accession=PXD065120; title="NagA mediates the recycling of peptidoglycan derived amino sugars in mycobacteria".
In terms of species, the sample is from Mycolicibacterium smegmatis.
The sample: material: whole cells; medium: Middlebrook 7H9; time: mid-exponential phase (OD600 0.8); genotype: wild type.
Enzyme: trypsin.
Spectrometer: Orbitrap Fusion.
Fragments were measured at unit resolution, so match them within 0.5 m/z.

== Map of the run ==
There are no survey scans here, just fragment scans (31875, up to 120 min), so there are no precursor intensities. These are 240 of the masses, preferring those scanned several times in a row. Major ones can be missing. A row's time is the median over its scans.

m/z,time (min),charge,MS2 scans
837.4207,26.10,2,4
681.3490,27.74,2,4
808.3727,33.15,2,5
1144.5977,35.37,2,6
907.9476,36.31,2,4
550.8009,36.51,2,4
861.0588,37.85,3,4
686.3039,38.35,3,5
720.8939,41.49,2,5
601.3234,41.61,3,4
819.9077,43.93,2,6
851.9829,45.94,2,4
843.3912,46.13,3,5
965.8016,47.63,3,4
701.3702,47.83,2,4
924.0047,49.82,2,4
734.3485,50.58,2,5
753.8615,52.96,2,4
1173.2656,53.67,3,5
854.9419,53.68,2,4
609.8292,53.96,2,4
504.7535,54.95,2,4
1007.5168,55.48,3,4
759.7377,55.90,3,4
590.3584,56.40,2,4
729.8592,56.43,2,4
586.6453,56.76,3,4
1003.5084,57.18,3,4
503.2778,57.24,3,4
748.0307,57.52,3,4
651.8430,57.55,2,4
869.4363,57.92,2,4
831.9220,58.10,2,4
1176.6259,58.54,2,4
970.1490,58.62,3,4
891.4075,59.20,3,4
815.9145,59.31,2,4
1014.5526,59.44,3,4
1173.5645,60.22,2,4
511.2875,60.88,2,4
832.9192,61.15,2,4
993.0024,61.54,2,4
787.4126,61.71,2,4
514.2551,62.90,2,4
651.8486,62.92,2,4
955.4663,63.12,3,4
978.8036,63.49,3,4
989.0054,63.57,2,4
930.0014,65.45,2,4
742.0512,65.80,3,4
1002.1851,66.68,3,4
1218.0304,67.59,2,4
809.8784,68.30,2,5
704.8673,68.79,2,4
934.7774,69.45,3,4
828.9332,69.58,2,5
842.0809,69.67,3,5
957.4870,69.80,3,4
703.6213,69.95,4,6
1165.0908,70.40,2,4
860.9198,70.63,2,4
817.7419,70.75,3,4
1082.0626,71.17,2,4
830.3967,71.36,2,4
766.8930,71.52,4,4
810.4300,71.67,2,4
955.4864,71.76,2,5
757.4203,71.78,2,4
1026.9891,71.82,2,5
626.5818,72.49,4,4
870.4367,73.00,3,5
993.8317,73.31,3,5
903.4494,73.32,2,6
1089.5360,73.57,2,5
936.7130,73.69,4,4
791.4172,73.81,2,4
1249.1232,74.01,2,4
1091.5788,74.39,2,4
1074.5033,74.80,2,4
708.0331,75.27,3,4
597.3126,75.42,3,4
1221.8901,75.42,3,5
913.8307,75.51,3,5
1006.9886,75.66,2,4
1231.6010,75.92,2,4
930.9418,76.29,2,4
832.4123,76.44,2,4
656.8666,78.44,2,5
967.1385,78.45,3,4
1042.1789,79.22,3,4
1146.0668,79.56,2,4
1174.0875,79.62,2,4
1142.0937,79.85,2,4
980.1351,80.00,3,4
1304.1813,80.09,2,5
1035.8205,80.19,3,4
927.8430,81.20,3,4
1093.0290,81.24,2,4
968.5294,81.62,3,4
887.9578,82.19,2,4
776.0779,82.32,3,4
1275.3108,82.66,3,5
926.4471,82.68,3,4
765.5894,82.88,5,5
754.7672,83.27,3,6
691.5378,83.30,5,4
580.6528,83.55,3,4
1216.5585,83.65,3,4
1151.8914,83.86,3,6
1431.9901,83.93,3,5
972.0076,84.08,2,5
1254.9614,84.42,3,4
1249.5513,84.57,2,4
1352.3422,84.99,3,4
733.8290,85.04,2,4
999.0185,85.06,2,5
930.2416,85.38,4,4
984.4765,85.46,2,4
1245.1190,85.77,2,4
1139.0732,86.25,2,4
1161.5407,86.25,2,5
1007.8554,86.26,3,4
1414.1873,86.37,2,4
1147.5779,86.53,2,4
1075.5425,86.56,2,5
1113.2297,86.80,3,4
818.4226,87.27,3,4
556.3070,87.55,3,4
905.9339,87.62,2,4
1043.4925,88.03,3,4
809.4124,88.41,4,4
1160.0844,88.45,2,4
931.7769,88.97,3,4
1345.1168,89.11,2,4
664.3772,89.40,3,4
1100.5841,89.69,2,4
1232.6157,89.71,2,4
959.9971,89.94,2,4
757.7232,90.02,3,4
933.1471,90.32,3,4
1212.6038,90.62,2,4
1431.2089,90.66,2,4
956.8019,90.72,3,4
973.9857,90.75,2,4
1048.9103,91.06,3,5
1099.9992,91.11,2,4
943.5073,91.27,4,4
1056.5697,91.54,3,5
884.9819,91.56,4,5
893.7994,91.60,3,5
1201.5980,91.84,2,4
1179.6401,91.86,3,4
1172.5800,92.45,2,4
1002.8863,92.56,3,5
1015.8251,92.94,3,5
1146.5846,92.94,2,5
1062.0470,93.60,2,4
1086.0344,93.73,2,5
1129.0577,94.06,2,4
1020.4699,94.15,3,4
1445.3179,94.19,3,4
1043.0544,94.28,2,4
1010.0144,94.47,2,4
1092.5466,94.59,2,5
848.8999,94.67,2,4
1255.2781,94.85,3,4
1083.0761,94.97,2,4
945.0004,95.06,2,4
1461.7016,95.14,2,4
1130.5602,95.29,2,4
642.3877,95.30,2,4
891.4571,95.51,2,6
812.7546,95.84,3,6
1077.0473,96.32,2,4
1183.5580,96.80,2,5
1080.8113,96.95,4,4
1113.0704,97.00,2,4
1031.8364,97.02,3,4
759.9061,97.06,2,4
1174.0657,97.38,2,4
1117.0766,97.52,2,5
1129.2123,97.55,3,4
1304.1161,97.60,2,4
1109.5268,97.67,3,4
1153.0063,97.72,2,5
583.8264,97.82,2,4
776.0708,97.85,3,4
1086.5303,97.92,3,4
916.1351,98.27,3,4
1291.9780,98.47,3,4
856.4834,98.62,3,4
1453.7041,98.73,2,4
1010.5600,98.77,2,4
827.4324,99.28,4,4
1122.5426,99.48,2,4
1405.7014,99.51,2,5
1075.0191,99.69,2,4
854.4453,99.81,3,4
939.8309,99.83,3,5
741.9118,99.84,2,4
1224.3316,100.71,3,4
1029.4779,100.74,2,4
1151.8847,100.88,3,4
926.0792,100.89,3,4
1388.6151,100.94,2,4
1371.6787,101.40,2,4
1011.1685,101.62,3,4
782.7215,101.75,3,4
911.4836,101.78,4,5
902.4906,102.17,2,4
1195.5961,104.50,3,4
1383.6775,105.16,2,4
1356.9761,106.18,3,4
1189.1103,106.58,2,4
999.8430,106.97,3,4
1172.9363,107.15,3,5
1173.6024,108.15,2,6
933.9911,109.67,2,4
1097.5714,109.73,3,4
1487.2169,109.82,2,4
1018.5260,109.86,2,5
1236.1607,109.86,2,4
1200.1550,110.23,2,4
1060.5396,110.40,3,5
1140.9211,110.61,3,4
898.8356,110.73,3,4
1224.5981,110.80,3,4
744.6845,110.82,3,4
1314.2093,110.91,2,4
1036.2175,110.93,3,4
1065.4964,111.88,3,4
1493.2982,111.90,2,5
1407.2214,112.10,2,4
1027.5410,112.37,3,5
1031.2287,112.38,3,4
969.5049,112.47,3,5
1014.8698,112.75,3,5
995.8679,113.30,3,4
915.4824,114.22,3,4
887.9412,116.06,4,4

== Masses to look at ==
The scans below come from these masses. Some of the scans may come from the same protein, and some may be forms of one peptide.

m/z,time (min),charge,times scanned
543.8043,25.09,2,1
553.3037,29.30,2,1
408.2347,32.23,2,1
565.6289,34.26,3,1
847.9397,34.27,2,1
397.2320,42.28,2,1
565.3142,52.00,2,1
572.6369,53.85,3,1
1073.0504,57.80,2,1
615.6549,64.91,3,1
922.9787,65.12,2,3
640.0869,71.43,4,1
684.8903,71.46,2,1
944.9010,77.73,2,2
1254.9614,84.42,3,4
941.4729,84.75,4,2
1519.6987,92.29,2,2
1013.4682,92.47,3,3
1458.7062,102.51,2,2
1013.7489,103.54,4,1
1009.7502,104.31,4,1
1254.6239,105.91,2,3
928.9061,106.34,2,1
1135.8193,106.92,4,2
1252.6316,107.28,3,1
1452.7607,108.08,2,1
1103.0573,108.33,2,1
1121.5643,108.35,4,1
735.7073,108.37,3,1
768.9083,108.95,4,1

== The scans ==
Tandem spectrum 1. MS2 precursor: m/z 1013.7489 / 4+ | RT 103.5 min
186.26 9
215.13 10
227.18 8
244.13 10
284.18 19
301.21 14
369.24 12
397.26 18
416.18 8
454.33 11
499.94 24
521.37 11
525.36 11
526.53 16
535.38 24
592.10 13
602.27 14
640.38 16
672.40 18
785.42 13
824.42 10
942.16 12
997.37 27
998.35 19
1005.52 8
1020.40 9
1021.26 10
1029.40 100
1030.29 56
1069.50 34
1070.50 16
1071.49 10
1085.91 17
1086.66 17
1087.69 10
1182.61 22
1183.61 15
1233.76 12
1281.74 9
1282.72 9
Candidates:
#1 NVGHLM(ox)TNDAIVDADGNEIPEGIQDALFTSLIAM(ox)HGLK (prob. 0.90)
Source protein: Malate synthase G (glcB, I7FMS9)
Peak assignments: {"454.33": "y4", "227.18": "y4(2+)", "301.21": "y5(2+)", "672.40": "y6", "785.42": "y7", "1086.66": "y10", "1233.76": "y11", "1029.40": "y19(2+)", "1085.91": "y20(2+)", "824.42": "y23(3+)", "521.37": "b5", "499.94": "b9(2+)", "1069.50": "b10", "535.38": "b10(2+)", "1182.61": "b11", "592.10": "b11(2+)", "1281.74": "b12", "942.16": "b18(2+)", "186.26": "a2", "640.38": "a6", "1070.50": "b10 iso1", "1087.69": "y10 iso1", "1183.61": "b11 iso1", "1282.72": "b12 iso1"}

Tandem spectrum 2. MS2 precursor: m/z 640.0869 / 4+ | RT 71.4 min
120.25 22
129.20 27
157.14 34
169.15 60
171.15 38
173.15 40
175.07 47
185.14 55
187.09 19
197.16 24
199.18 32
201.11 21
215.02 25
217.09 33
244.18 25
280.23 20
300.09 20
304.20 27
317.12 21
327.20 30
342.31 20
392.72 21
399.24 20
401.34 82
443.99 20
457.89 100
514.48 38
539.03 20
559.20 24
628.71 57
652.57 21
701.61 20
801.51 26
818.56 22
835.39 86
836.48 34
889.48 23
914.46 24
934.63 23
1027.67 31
Candidates:
#1 NHGLHIEILIDPSSPVGSTDSAGIK (prob. 0.90)
Source protein: Malate synthase G (glcB, I7FMS9)
Peak assignments: {"317.12": "y3", "835.39": "y9", "559.20": "b5", "280.23": "b5(2+)", "801.51": "b7", "401.34": "b7(2+)", "914.46": "b8", "457.89": "b8(2+)", "1027.67": "b9", "514.48": "b9(2+)", "628.71": "b11(2+)", "129.20": "y1-H2O", "300.09": "y3-NH3", "836.48": "y9 iso1"}

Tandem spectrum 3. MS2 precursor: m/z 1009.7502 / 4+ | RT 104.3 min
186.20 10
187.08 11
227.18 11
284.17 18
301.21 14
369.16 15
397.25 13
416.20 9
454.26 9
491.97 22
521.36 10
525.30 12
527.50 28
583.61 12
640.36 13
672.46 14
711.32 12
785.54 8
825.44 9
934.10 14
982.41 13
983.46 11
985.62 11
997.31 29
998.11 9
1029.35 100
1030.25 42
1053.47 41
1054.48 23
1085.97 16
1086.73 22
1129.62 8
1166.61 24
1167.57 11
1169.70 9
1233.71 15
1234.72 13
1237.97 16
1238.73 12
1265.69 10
Relative to scan 1, the neutral mass is about 15.99 Da lighter. Shared peaks include scan 1's y4, y5(2+), y6, y7, y10, y11, y19(2+) and y20(2+). Moved by the same mass, divided by the ion's charge: that scan's b9(2+) to 491.97, b10 to 1053.47, b10(2+) to 527.50, b11 to 1166.61, b12 to 1265.69.
Candidates:
#1 NVGHLMTNDAIVDADGNEIPEGIQDALFTSLIAM(ox)HGLK (prob. 0.90)
Source protein: Malate synthase G (glcB, I7FMS9)
Peak assignments: {"454.26": "y4", "301.21": "y5(2+)", "672.46": "y6", "785.54": "y7", "985.62": "y9", "1086.73": "y10", "1233.71": "y11", "1029.35": "y19(2+)", "1085.97": "y20(2+)", "521.36": "b5", "982.41": "b9", "491.97": "b9(2+)", "1053.47": "b10", "527.50": "b10(2+)", "1166.61": "b11", "1265.69": "b12", "934.10": "b18(2+)", "186.20": "a2", "1054.48": "b10 iso1", "1167.57": "b11 iso1", "1234.72": "y11 iso1"}

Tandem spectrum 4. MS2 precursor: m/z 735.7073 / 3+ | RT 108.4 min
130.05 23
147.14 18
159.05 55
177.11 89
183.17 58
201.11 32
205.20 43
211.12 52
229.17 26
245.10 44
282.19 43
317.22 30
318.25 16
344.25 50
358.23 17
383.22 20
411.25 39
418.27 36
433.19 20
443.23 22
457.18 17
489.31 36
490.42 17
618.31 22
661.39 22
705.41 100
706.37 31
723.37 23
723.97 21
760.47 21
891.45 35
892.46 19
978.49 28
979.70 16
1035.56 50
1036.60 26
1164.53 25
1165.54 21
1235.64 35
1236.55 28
Candidates:
#1 GFLDEVVPLAEGSWSEATGLK (prob. 0.99)
Source protein: Malate synthase G (glcB, I7FMS9)
Peak assignments: {"147.14": "y1", "317.22": "y3", "418.27": "y4", "489.31": "y5", "245.10": "y5(2+)", "618.31": "y6", "705.41": "y7", "891.45": "y8", "978.49": "y9", "1035.56": "y10", "1164.53": "y11", "1235.64": "y12", "723.37": "y14(2+)", "205.20": "b2", "433.19": "b4", "661.39": "b6", "760.47": "b7", "130.05": "y1-NH3", "177.11": "a2", "159.05": "imm. W", "706.37": "y7 iso1", "892.46": "y8 iso1", "1036.60": "y10 iso1", "1165.54": "y11 iso1", "1236.55": "y12 iso1"}

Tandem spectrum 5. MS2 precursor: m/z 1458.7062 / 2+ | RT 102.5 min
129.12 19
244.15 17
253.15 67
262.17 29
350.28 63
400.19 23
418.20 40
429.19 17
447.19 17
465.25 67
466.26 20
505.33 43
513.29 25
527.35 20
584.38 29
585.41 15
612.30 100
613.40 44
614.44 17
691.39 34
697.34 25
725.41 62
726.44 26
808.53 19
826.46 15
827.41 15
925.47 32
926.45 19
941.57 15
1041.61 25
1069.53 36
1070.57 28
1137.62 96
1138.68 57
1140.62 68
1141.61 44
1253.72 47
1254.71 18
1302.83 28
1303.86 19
Candidates:
#1 VLHDFITNEALPGTGVDPDSFWSGVDK (prob. 0.99)
Source protein: Malate synthase G (glcB, I7FMS9)
Peak assignments: {"262.17": "y2", "418.20": "y4", "505.33": "y5", "691.39": "y6", "925.47": "y8", "1137.62": "y10", "350.28": "b3", "465.25": "b4", "612.30": "b5", "725.41": "b6", "826.46": "b7", "1069.53": "b9", "1140.62": "b10", "1253.72": "b11", "129.12": "y1-H2O", "244.15": "y2-H2O", "400.19": "y4-H2O", "447.19": "b4-H2O", "808.53": "b7-H2O", "584.38": "a5", "697.34": "a6", "1041.61": "a9", "466.26": "b4 iso1", "613.40": "b5 iso1", "726.44": "b6 iso1", "926.45": "y8 iso1", "1070.57": "b9 iso1", "1138.68": "y10 iso1", "1141.61": "b10 iso1", "1254.71": "b11 iso1"}

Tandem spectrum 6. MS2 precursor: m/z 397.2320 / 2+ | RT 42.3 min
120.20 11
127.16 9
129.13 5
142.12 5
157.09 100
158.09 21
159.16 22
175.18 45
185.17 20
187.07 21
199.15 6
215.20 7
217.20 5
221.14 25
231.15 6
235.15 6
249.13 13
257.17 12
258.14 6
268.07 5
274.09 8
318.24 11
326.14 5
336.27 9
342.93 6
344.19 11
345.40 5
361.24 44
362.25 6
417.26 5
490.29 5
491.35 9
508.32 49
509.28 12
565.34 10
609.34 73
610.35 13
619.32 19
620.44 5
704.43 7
Candidates:
#1 ALTFSVR (prob. 0.99)
Source protein: Trehalose import ATP-binding protein SugC (sugC, I7FJ82)
Peak assignments: {"175.18": "y1", "274.09": "y2", "361.24": "y3", "508.32": "y4", "609.34": "y5", "185.17": "b2", "619.32": "b6", "257.17": "y2-NH3", "344.19": "y3-NH3", "490.29": "y4-H2O", "491.35": "y4-NH3", "704.43": "y6-H2O", "268.07": "b3-H2O", "157.09": "a2 or y1-H2O", "120.20": "imm. F", "362.25": "y3 iso1", "509.28": "y4 iso1", "610.35": "y5 iso1", "620.44": "b6 iso1"}

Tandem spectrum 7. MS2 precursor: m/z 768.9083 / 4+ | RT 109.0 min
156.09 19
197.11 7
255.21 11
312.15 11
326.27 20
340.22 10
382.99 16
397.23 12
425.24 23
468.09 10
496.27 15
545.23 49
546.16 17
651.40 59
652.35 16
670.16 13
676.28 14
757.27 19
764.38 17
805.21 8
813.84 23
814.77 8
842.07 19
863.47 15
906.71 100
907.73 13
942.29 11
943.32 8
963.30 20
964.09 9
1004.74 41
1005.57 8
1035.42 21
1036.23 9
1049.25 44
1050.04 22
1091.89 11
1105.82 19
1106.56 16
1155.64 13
Candidates:
#1 TRGDDPNADGFRPLIGELTALVLPELGVH (prob. 0.99)
Source protein: Beta-lactamase (MSMEG_2658, A0QVQ7)
Peak assignments: {"156.09": "y1", "255.21": "y2", "312.15": "y3", "425.24": "y4", "651.40": "y6", "326.27": "y6(2+)", "764.38": "y7", "382.99": "y7(2+)", "863.47": "y8", "545.23": "b5", "942.29": "b9", "757.27": "b14(2+)", "813.84": "b15(2+)", "842.07": "b16(2+)", "906.71": "b17(2+)", "963.30": "b18(2+)", "676.28": "b19(3+)", "1049.25": "b20(2+)", "1105.82": "b21(2+)", "1004.74": "b19-H2O(2+)", "546.16": "b5 iso1", "652.35": "y6 iso1", "943.32": "b9 iso1"}

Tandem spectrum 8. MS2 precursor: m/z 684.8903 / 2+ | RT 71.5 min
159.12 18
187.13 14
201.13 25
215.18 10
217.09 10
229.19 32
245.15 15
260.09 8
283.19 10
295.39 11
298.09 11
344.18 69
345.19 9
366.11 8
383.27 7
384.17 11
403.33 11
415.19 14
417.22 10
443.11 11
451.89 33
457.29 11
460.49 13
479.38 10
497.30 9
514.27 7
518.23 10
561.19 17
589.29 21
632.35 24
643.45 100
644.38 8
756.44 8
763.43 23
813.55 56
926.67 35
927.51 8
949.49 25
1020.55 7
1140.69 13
Candidates:
#1 VEDVLGLPANTLK (prob. 0.99)
Source protein: Malate synthase G (glcB, I7FMS9)
Peak assignments: {"260.09": "y2", "643.45": "y6", "756.44": "y7", "813.55": "y8", "926.67": "y9", "1140.69": "y11", "229.19": "b2", "344.18": "b3", "457.29": "y4-H2O", "201.13": "a2", "415.19": "a4", "644.38": "y6 iso1", "927.51": "y9 iso1"}

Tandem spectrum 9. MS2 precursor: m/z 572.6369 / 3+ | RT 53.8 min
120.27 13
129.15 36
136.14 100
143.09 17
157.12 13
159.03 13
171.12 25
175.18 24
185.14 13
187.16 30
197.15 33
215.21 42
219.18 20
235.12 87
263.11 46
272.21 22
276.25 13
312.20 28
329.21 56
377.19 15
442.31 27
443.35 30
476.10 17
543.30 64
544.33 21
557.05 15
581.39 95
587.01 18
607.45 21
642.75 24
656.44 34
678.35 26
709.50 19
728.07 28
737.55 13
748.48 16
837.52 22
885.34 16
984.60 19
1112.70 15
Candidates:
#1 VFKTPDGEGELTLPGR (prob. 0.90)
Source protein: Malate synthase G (glcB, I7FMS9)
Peak assignments: {"175.18": "y1", "329.21": "y3", "442.31": "y4", "543.30": "y5", "272.21": "y5(2+)", "656.44": "y6", "157.12": "y1-H2O", "312.20": "y3-NH3", "219.18": "a2", "544.33": "y5 iso1"}

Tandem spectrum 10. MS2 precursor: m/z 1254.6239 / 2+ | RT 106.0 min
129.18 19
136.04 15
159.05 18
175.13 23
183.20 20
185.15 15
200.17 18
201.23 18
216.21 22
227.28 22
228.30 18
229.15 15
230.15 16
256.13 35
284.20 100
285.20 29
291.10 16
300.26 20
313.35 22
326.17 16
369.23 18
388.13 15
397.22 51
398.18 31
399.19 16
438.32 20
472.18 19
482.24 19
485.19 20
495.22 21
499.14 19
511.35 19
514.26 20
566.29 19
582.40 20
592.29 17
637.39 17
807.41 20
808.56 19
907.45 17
Candidates:
#1 SQPWILAYEDANVDVGLAAGFSGK (prob. 0.90)
Source protein: Malate synthase G (glcB, I7FMS9)
Peak assignments: {"291.10": "y3", "438.32": "y4", "495.22": "y5", "566.29": "y6", "637.39": "y7", "807.41": "y9", "216.21": "b2", "313.35": "b3", "499.14": "b4", "129.18": "y1-H2O", "482.24": "b4-NH3", "136.04": "imm. Y", "159.05": "imm. W"}

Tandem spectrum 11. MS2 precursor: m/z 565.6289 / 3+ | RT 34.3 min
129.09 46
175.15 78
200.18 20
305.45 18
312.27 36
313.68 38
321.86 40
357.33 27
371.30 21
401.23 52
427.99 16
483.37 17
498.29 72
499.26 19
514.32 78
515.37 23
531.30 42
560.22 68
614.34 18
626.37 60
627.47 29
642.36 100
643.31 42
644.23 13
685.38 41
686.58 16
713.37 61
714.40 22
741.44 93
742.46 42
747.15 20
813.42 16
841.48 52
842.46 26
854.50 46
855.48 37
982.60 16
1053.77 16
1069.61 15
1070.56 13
Candidates:
#1 RDELQAQIDKWHR (prob. 0.99)
Source protein: Malate synthase G (glcB, I7FMS9)
Peak assignments: {"175.15": "y1", "312.27": "y2", "498.29": "y3", "626.37": "y4", "313.68": "y4(2+)", "741.44": "y5", "371.30": "y5(2+)", "854.50": "y6", "427.99": "y6(2+)", "982.60": "y7", "401.23": "b3", "514.32": "b4", "642.36": "b5", "321.86": "b5(2+)", "713.37": "b6", "357.33": "b6(2+)", "841.48": "b7", "1069.61": "b9", "129.09": "a1", "614.34": "a5", "499.26": "y3 iso1", "515.37": "b4 iso1", "627.47": "y4 iso1", "643.31": "b5 iso1", "714.40": "b6 iso1", "742.46": "y5 iso1", "842.46": "b7 iso1"}

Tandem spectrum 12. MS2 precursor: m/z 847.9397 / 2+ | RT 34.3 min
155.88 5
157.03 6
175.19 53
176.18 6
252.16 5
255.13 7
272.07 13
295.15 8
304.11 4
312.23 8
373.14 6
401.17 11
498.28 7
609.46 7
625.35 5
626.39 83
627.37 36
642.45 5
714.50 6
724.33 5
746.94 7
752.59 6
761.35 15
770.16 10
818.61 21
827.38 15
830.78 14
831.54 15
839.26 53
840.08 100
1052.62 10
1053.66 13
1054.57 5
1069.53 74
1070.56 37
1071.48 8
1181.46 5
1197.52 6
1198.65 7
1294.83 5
Same neutral mass as scan 11, at another charge and at about the same time. Shared peaks include that scan's b3, b5, b9, y1, y2, y3 and y4.
Candidates:
#1 RDELQAQIDKWHR (prob. 0.99)
Source protein: Malate synthase G (glcB, I7FMS9)
Peak assignments: {"175.19": "y1", "312.23": "y2", "498.28": "y3", "626.39": "y4", "1053.66": "y8", "1294.83": "y10", "770.16": "y12(2+)", "272.07": "b2", "401.17": "b3", "642.45": "b5", "1069.53": "b9", "1197.52": "b10", "295.15": "y2-NH3", "609.46": "y4-NH3", "724.33": "y5-NH3", "255.13": "b2-NH3", "625.35": "b5-NH3", "1052.62": "b9-NH3", "373.14": "a3", "839.26": "precursor-H2O(2+)", "627.37": "y4 iso1", "1054.57": "y8 iso1", "1070.56": "b9 iso1"}

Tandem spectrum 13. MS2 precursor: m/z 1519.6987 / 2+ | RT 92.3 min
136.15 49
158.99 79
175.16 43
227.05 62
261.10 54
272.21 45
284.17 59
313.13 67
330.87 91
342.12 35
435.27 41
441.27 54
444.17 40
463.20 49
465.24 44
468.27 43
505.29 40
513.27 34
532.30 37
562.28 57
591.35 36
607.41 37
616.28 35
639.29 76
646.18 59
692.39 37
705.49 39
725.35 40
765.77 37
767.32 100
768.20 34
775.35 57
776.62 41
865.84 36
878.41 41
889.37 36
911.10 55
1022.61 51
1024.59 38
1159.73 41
Candidates:
#1 WGSLYDALYGTDVISEEDGAEKGTGYNK (prob. 0.90)
Source protein: Malate synthase G (glcB, I7FMS9)
Peak assignments: {"261.10": "y2", "639.29": "y6", "767.32": "y7", "1024.59": "y10", "444.17": "b4", "607.41": "b5", "463.20": "y4-H2O", "313.13": "b3-H2O", "775.35": "b7-H2O", "136.15": "imm. Y", "768.20": "y7 iso1"}

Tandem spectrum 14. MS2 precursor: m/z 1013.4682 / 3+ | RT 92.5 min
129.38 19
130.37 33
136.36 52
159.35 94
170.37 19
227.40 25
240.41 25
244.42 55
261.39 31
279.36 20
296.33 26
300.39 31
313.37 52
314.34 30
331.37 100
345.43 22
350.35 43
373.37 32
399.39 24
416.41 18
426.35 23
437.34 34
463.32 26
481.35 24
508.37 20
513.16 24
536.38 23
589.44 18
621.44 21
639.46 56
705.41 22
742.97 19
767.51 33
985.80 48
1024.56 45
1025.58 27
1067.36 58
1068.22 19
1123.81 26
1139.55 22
Same neutral mass as scan 13, at another charge and at about the same time. Recurring here: that scan's y2, y6, y7 and y10.
Candidates:
#1 WGSLYDALYGTDVISEEDGAEKGTGYNK (prob. 0.90)
Source protein: Malate synthase G (glcB, I7FMS9)
Peak assignments: {"261.39": "y2", "481.35": "y4", "639.46": "y6", "767.51": "y7", "1024.56": "y10", "513.16": "y10(2+)", "1139.55": "y11", "742.97": "y14(2+)", "985.80": "y19(2+)", "1067.36": "y20(2+)", "1123.81": "y21(2+)", "244.42": "b2", "331.37": "b3", "463.32": "y4-H2O", "621.44": "y6-H2O", "426.35": "b4-H2O", "589.44": "b5-H2O", "416.41": "a4", "136.36": "imm. Y", "159.35": "imm. W", "1025.58": "y10 iso1"}

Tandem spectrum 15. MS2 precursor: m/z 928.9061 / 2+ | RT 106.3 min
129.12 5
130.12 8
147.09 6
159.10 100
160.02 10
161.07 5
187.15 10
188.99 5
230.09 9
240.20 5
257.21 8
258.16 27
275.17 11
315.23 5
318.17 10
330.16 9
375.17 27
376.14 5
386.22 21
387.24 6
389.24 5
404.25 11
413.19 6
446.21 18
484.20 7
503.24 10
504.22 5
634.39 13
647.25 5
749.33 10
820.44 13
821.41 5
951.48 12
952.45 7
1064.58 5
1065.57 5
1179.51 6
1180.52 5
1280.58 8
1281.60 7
Candidates:
#1 GMWAMTDLMADMVEQK (prob. 0.99)
Source protein: Malate synthase G (glcB, I7FMS9)
Peak assignments: {"147.09": "y1", "275.17": "y2", "404.25": "y3", "503.24": "y4", "634.39": "y5", "749.33": "y6", "820.44": "y7", "951.48": "y8", "1064.58": "y9", "1179.51": "y10", "1280.58": "y11", "188.99": "b2", "375.17": "b3", "446.21": "b4", "129.12": "y1-H2O", "130.12": "y1-NH3", "257.21": "y2-H2O", "258.16": "y2-NH3", "386.22": "y3-H2O", "159.10": "imm. W", "376.14": "b3 iso1", "821.41": "y7 iso1", "952.45": "y8 iso1", "1180.52": "y10 iso1", "1281.60": "y11 iso1"}

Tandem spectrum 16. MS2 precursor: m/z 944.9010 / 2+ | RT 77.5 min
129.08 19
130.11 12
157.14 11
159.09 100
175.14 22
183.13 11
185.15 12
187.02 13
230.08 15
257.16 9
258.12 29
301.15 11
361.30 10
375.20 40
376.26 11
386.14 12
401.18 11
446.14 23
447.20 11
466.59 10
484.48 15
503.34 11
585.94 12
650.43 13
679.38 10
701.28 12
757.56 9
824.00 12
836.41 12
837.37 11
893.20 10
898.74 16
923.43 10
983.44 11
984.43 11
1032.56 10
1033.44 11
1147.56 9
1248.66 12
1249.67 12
Compared with scan 15, this peptide measures about 31.99 Da heavier. Recurring here: scan 15's b3, b4 and y4. Shifted by that mass: scan 15's y8 to 983.44.
Candidates:
#1 GMWAMTDLM(ox)ADM(ox)VEQK (prob. 0.85)
#2 GMWAM(ox)TDLMADM(ox)VEQK (prob. 0.05)
Localization is not certain.
Source protein: Malate synthase G (glcB, I7FMS9)
Peak assignments under the best match: {"503.34": "y4", "650.43": "y5", "836.41": "y7", "983.44": "y8", "375.20": "b3", "446.14": "b4", "129.08": "y1-H2O", "257.16": "y2-H2O", "258.12": "y2-NH3", "159.09": "imm. W", "376.26": "b3 iso1"}

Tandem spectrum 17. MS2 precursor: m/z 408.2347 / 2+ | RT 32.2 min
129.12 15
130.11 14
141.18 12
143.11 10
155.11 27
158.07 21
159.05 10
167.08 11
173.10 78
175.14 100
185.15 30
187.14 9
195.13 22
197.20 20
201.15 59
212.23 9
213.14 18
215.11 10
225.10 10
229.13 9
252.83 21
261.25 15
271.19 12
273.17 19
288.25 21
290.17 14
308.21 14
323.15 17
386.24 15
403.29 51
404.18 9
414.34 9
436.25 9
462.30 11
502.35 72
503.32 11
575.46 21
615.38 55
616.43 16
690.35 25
Candidates:
#1 AEIVLDR (prob. 0.99)
Source protein: Trehalose import ATP-binding protein SugC (sugC, I7FJ82)
Peak assignments: {"175.14": "y1", "290.17": "y2", "403.29": "y3", "502.35": "y4", "615.38": "y5", "308.21": "y5(2+)", "201.15": "b2", "273.17": "y2-NH3", "386.24": "y3-NH3", "173.10": "a2", "404.18": "y3 iso1", "503.32": "y4 iso1", "616.43": "y5 iso1"}

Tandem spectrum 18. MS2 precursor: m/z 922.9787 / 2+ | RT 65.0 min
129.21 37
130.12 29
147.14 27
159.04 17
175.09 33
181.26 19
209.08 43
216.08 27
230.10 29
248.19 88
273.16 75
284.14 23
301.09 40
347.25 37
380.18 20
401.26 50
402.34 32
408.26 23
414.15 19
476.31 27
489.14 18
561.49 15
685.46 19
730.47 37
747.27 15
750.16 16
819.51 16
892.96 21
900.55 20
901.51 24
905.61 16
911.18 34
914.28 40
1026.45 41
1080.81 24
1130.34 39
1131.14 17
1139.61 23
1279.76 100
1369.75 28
Candidates:
#1 NWLGLNRGDLTEEVTK (prob. 0.99)
Source protein: Malate synthase G (glcB, I7FMS9)
Peak assignments: {"147.14": "y1", "248.19": "y2", "347.25": "y3", "476.31": "y4", "819.51": "y7", "301.09": "b2", "414.15": "b3", "1026.45": "b9", "1139.61": "b10", "1369.75": "b12", "685.46": "b12(2+)", "750.16": "b13(2+)", "129.21": "y1-H2O", "230.10": "y2-H2O", "284.14": "b2-NH3", "273.16": "a2", "914.28": "precursor-H2O(2+)", "159.04": "imm. W"}

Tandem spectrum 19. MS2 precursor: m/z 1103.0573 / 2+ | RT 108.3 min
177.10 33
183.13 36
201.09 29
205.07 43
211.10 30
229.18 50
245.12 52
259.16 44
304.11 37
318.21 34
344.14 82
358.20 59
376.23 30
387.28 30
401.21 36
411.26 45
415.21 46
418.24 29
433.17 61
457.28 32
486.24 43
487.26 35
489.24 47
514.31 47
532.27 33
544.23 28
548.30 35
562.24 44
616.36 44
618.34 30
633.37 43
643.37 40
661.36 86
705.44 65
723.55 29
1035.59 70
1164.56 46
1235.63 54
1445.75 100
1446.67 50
Same neutral mass as scan 4, in a different charge state and at about the same time. Shared peaks include that scan's y4, y5, y6, y7, y10, y11, y12 and y14(2+).
Candidates:
#1 GFLDEVVPLAEGSWSEATGLK (prob. 0.99)
Source protein: Malate synthase G (glcB, I7FMS9)
Peak assignments: {"418.24": "y4", "489.24": "y5", "618.34": "y6", "705.44": "y7", "1035.59": "y10", "1164.56": "y11", "1235.63": "y12", "1445.75": "y14", "723.55": "y14(2+)", "205.07": "b2", "318.21": "b3", "433.17": "b4", "562.24": "b5", "661.36": "b6", "415.21": "b4-H2O", "544.23": "b5-H2O", "643.37": "b6-H2O", "177.10": "a2", "633.37": "a6", "1446.67": "y14 iso1"}

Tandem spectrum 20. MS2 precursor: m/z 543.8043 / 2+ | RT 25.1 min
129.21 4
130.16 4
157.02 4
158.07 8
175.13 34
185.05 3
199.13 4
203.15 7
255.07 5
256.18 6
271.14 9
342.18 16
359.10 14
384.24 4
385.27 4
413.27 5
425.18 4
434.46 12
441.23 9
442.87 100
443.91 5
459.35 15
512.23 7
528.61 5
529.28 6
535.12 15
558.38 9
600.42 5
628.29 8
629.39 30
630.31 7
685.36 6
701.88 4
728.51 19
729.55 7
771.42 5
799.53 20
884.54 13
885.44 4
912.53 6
Candidates:
#1 SDRVAVGNLR (prob. 0.99)
Source protein: Malate synthase G (glcB, I7FMS9)
Peak assignments: {"459.35": "y4", "558.38": "y5", "629.39": "y6", "728.51": "y7", "884.54": "y8", "442.87": "y8(2+)", "203.15": "b2", "359.10": "b3", "529.28": "b5", "628.29": "b6", "685.36": "b7", "799.53": "b8", "912.53": "b9", "158.07": "y1-NH3", "384.24": "y3-H2O", "185.05": "b2-H2O", "342.18": "b3-NH3", "512.23": "b5-NH3", "600.42": "a6", "771.42": "a8", "175.13": "y1 or a2", "441.23": "b4-NH3 or y4-H2O", "535.12": "precursor-H2O(2+)", "630.31": "y6 iso1", "729.55": "y7 iso1", "885.44": "y8 iso1"}

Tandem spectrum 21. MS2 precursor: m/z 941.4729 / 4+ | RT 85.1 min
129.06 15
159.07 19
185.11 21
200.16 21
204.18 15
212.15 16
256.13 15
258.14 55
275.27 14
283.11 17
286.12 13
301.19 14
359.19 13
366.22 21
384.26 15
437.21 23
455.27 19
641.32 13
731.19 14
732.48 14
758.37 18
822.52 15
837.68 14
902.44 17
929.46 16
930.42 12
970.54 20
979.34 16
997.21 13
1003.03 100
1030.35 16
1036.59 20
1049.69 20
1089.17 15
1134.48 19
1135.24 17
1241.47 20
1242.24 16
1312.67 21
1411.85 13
Candidates:
#1 AGATTAWVPSPTAATLHAMHYHQVDVFAVQSELAGK (prob. 0.90)
Source protein: Malate synthase G (glcB, I7FMS9)
Peak assignments: {"204.18": "y2", "275.27": "y3", "732.48": "y7", "902.44": "y9", "1049.69": "y10", "1030.35": "y18(2+)", "1134.48": "y20(2+)", "1241.47": "y22(2+)", "970.54": "y27(3+)", "129.06": "b2", "200.16": "b3", "301.19": "b4", "758.37": "b8", "258.14": "y3-NH3", "283.11": "b4-H2O", "384.26": "b5-H2O", "455.27": "b6-H2O", "641.32": "b7-H2O", "159.07": "imm. W"}

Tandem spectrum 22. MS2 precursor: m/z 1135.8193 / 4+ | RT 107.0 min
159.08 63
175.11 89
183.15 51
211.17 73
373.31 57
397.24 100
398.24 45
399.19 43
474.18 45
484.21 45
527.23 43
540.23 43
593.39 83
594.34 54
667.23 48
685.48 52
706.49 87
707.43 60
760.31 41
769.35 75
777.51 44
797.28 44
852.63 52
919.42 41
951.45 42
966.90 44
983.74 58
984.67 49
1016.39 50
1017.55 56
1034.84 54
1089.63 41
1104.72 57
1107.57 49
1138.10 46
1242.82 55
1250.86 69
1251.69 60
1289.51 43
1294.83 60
Candidates:
#1 GKLEDLLTIPLADSSLTWSPEEIHEEVDNNC(cam)QSILGYVVR (prob. 0.90)
Source protein: Malate synthase G (glcB, I7FMS9)
Peak assignments: {"175.11": "y1", "373.31": "y3", "593.39": "y5", "706.49": "y6", "1034.84": "y9", "1250.86": "y21(2+)", "983.74": "b9", "777.51": "b15(2+)", "769.35": "b7 or y13(2+)", "159.08": "imm. W"}

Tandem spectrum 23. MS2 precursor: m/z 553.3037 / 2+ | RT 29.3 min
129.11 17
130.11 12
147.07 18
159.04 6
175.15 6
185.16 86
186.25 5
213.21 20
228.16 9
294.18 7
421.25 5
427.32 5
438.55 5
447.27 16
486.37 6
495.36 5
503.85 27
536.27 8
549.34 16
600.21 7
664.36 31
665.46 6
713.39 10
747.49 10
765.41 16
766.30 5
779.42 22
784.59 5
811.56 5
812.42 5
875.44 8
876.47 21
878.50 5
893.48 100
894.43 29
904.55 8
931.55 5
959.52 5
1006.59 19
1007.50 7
Candidates:
#1 VLNDDRVFK (prob. 0.99)
Source protein: Malate synthase G (glcB, I7FMS9)
Peak assignments: {"147.07": "y1", "294.18": "y2", "549.34": "y4", "664.36": "y5", "779.42": "y6", "893.48": "y7", "447.27": "y7(2+)", "1006.59": "y8", "503.85": "y8(2+)", "213.21": "b2", "713.39": "b6", "812.42": "b7", "959.52": "b8", "129.11": "y1-H2O", "875.44": "y7-H2O", "876.47": "y7-NH3", "185.16": "a2", "931.55": "a8", "665.46": "y5 iso1", "894.43": "y7 iso1", "1007.50": "y8 iso1"}

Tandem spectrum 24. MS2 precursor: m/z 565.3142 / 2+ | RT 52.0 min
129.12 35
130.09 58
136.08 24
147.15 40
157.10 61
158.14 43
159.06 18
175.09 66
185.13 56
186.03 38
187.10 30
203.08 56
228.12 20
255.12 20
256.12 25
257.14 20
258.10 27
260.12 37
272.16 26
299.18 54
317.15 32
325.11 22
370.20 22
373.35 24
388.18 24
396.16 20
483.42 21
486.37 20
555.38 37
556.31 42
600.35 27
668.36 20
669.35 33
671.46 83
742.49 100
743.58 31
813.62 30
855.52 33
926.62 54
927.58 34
Candidates:
#1 SDNAAANLLLK (prob. 0.99)
Source protein: Beta-lactamase (MSMEG_2658, A0QVQ7)
Peak assignments: {"147.15": "y1", "260.12": "y2", "373.35": "y3", "486.37": "y4", "600.35": "y5", "671.46": "y6", "742.49": "y7", "813.62": "y8", "927.58": "y9", "203.08": "b2", "317.15": "b3", "388.18": "b4", "129.12": "y1-H2O", "185.13": "b2-H2O", "299.18": "b3-H2O", "370.20": "b4-H2O", "175.09": "a2", "556.31": "precursor-H2O(2+)", "743.58": "y7 iso1"}

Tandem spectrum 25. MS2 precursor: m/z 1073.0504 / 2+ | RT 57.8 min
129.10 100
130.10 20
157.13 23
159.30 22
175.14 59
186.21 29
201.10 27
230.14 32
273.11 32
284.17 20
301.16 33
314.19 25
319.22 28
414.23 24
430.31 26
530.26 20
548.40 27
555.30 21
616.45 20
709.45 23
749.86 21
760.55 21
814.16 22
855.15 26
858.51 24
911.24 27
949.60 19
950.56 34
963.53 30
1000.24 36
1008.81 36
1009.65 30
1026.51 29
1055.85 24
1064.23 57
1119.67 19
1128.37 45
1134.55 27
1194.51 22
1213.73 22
Compared with scan 18, the neutral mass is about 300.14 Da heavier. Shared peaks include that scan's b2, b3, b9 and b13(2+). Moved by the same mass: scan 18's y2 to 548.40 (y5 here), y7 to 1119.67 (y10 here).
Candidates:
#1 NWLGLNRGDLTEEVTKGDK (prob. 0.90)
Source protein: Malate synthase G (glcB, I7FMS9)
Peak assignments: {"319.22": "y3", "548.40": "y5", "1119.67": "y10", "301.16": "b2", "414.23": "b3", "1026.51": "b9", "749.86": "b13(2+)", "1000.24": "b18(2+)", "129.10": "y1-H2O", "430.31": "y4-NH3", "530.26": "y5-H2O", "284.17": "b2-NH3", "273.11": "a2", "1064.23": "precursor-H2O(2+)", "159.30": "imm. W"}

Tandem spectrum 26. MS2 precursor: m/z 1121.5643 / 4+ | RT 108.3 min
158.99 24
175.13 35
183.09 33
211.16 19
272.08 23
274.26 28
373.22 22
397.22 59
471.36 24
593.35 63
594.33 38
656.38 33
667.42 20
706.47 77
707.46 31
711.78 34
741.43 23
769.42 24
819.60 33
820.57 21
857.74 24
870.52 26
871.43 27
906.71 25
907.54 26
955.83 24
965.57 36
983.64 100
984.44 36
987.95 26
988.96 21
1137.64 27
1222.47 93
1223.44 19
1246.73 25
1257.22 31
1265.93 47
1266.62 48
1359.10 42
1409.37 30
Against scan 22, this peptide measures about 57.02 Da lighter. Recurring here: that scan's b9, y1, y3, y5 and y6.
Candidates:
#1 GKLEDLLTIPLADSSLTWSPEEIHEEVDNNCQSILGYVVR (prob. 0.90)
Source protein: Malate synthase G (glcB, I7FMS9)
Peak assignments: {"175.13": "y1", "274.26": "y2", "373.22": "y3", "593.35": "y5", "706.47": "y6", "819.60": "y7", "906.71": "y8", "1137.64": "y10", "987.95": "y17(2+)", "1265.93": "y22(2+)", "1359.10": "y23(2+)", "1409.37": "y24(2+)", "272.08": "b5(2+)", "656.38": "b6", "769.42": "b7", "870.52": "b8", "983.64": "b9", "965.57": "b9-H2O", "1222.47": "y21(2+) or b33(3+)", "158.99": "imm. W", "707.46": "y6 iso1", "820.57": "y7 iso1", "984.44": "b9 iso1"}

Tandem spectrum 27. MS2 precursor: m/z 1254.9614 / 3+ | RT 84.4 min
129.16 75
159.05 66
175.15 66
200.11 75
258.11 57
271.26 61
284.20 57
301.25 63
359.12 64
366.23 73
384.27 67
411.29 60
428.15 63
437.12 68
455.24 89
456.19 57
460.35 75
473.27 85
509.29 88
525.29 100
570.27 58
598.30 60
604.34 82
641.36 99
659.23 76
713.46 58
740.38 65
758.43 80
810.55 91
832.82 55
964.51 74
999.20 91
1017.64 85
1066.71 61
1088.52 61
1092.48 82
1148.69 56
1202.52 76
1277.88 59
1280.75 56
Same neutral mass as scan 21, at another charge. Recurring here: scan 21's b3, b4 and b8.
Candidates:
#1 AGATTAWVPSPTAATLHAMHYHQVDVFAVQSELAGK (prob. 0.90)
Source protein: Malate synthase G (glcB, I7FMS9)
Peak assignments: {"604.34": "y6", "525.29": "y10(2+)", "1148.69": "y11", "200.11": "b3", "301.25": "b4", "473.27": "b6", "659.23": "b7", "758.43": "b8", "455.24": "b6-H2O", "641.36": "b7-H2O", "740.38": "b8-H2O", "129.16": "b2 or y1-H2O", "159.05": "imm. W"}

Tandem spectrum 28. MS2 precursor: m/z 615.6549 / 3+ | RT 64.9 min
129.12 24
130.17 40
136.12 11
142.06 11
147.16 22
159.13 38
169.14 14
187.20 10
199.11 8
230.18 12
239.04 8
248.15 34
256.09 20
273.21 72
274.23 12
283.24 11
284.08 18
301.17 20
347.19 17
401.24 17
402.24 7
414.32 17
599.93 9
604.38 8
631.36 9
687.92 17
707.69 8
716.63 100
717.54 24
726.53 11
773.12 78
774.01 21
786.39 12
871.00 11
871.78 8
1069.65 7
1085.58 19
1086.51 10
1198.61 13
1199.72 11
The same neutral mass as scan 18, at another charge and at about the same time. Shared peaks include that scan's b2, b3, y1, y2 and y3.
Candidates:
#1 NWLGLNRGDLTEEVTK (prob. 0.99)
Source protein: Malate synthase G (glcB, I7FMS9)
Peak assignments: {"147.16": "y1", "248.15": "y2", "347.19": "y3", "239.04": "y4(2+)", "631.36": "y11(2+)", "687.92": "y12(2+)", "716.63": "y13(2+)", "773.12": "y14(2+)", "301.17": "b2", "414.32": "b3", "129.12": "y1-H2O", "130.17": "y1-NH3", "230.18": "y2-H2O", "283.24": "b2-H2O", "284.08": "b2-NH3", "273.21": "a2", "159.13": "imm. W"}

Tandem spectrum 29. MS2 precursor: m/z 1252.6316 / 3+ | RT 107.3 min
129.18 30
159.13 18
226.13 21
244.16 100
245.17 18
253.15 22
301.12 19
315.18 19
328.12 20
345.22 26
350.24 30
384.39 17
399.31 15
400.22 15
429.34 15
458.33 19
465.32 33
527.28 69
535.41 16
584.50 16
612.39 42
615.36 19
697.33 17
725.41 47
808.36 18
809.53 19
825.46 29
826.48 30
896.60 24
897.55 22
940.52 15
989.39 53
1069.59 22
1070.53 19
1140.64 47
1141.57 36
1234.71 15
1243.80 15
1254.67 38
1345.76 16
Against scan 5, this peptide measures about 839.48 Da heavier. Shared peaks include that scan's b3, b4, b5, b6, b7, b9 and b10.
Candidates:
#1 VLHDFITNEALPGTGVDPDSFWSGVDKVVSDLTPK (prob. 0.90)
Source protein: Malate synthase G (glcB, I7FMS9)
Peak assignments: {"244.16": "y2", "345.22": "y3", "458.33": "y4", "989.39": "y18(2+)", "896.60": "y26(3+)", "350.24": "b3", "465.32": "b4", "612.39": "b5", "725.41": "b6", "826.48": "b7", "1069.59": "b9", "535.41": "b9(2+)", "1140.64": "b10", "129.18": "y1-H2O", "226.13": "y2-H2O", "328.12": "y3-NH3", "940.52": "b8 or y17(2+)", "159.13": "imm. W", "1141.57": "b10 iso1"}

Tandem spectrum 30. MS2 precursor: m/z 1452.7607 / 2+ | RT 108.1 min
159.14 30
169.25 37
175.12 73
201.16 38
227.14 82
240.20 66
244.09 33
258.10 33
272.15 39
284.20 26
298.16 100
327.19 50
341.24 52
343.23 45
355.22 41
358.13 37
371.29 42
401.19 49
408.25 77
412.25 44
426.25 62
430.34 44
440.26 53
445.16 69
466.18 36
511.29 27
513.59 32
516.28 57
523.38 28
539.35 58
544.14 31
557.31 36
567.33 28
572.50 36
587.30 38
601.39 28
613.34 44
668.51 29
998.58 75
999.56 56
Candidates:
#1 VTGLSVPEAFVGYTGELGEPQWSVLLR (prob. 0.90)
Source protein: Malate synthase G (glcB, I7FMS9)
Peak assignments: {"175.12": "y1", "401.19": "y3", "587.30": "y5", "998.58": "y8", "201.16": "b2", "258.10": "b3", "371.29": "b4", "557.31": "b6", "440.26": "b5-H2O", "539.35": "b6-H2O", "159.14": "imm. W", "999.56": "y8 iso1"}

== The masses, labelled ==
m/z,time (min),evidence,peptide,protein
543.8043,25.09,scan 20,SDRVAVGNLR,glcB
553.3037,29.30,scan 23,VLNDDRVFK,glcB
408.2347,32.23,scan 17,AEIVLDR,sugC
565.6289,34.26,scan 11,RDELQAQIDKWHR,glcB
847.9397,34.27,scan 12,RDELQAQIDKWHR,glcB
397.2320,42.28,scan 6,ALTFSVR,sugC
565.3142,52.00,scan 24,SDNAAANLLLK,Beta-lactamase (A0QVQ7)
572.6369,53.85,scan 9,VFKTPDGEGELTLPGR,glcB
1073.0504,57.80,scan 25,NWLGLNRGDLTEEVTKGDK,glcB
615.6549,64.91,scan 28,NWLGLNRGDLTEEVTK,glcB
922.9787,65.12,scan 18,NWLGLNRGDLTEEVTK,glcB
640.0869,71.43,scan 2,NHGLHIEILIDPSSPVGSTDSAGIK,glcB
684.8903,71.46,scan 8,VEDVLGLPANTLK,glcB
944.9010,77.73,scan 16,GMWAMTDLM(ox)ADM(ox)VEQK (site uncertain),glcB
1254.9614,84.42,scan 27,AGATTAWVPSPTAATLHAMHYHQVDVFAVQSELAGK,glcB
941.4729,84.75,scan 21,AGATTAWVPSPTAATLHAMHYHQVDVFAVQSELAGK,glcB
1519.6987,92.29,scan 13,WGSLYDALYGTDVISEEDGAEKGTGYNK,glcB
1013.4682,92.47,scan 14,WGSLYDALYGTDVISEEDGAEKGTGYNK,glcB
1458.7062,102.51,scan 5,VLHDFITNEALPGTGVDPDSFWSGVDK,glcB
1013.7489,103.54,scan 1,NVGHLM(ox)TNDAIVDADGNEIPEGIQDALFTSLIAM(ox)HGLK,glcB
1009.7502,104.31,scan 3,NVGHLMTNDAIVDADGNEIPEGIQDALFTSLIAM(ox)HGLK,glcB
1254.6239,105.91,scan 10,SQPWILAYEDANVDVGLAAGFSGK,glcB
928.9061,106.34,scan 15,GMWAMTDLMADMVEQK,glcB
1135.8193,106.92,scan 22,GKLEDLLTIPLADSSLTWSPEEIHEEVDNNC(cam)QSILGYVVR,glcB
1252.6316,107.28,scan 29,VLHDFITNEALPGTGVDPDSFWSGVDKVVSDLTPK,glcB
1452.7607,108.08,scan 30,VTGLSVPEAFVGYTGELGEPQWSVLLR,glcB
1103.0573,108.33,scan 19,GFLDEVVPLAEGSWSEATGLK,glcB
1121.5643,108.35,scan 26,GKLEDLLTIPLADSSLTWSPEEIHEEVDNNCQSILGYVVR,glcB
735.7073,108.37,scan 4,GFLDEVVPLAEGSWSEATGLK,glcB
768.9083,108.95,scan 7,TRGDDPNADGFRPLIGELTALVLPELGVH,Beta-lactamase (A0QVQ7)

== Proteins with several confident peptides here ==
- Scans 1, 2, 3, 4, 5, 8, 9, 10, 11, 12, 13, 14, 15, 16, 18, 19, 20, 21, 22, 23, 25, 26, 27, 28, 29 and 30: 18 peptides of Malate synthase G (glcB, I7FMS9). These scans cover residues 2-11, 15-49, 57-69, 135-162, 174-194, 209-260, 292-310, 315-336, 343-380, 419-431, 488-511, 517-532, 538-573 and 576-615 of its 732 residues.
- Scans 6 and 17: 2 peptides of Trehalose import ATP-binding protein SugC (sugC, I7FJ82). These scans cover residues 2-8 and 305-311 of its 406 residues.
- Scans 7 and 24: 2 peptides of Beta-lactamase (MSMEG_2658, A0QVQ7). These scans cover residues 132-142 and 265-293 of its 293 residues.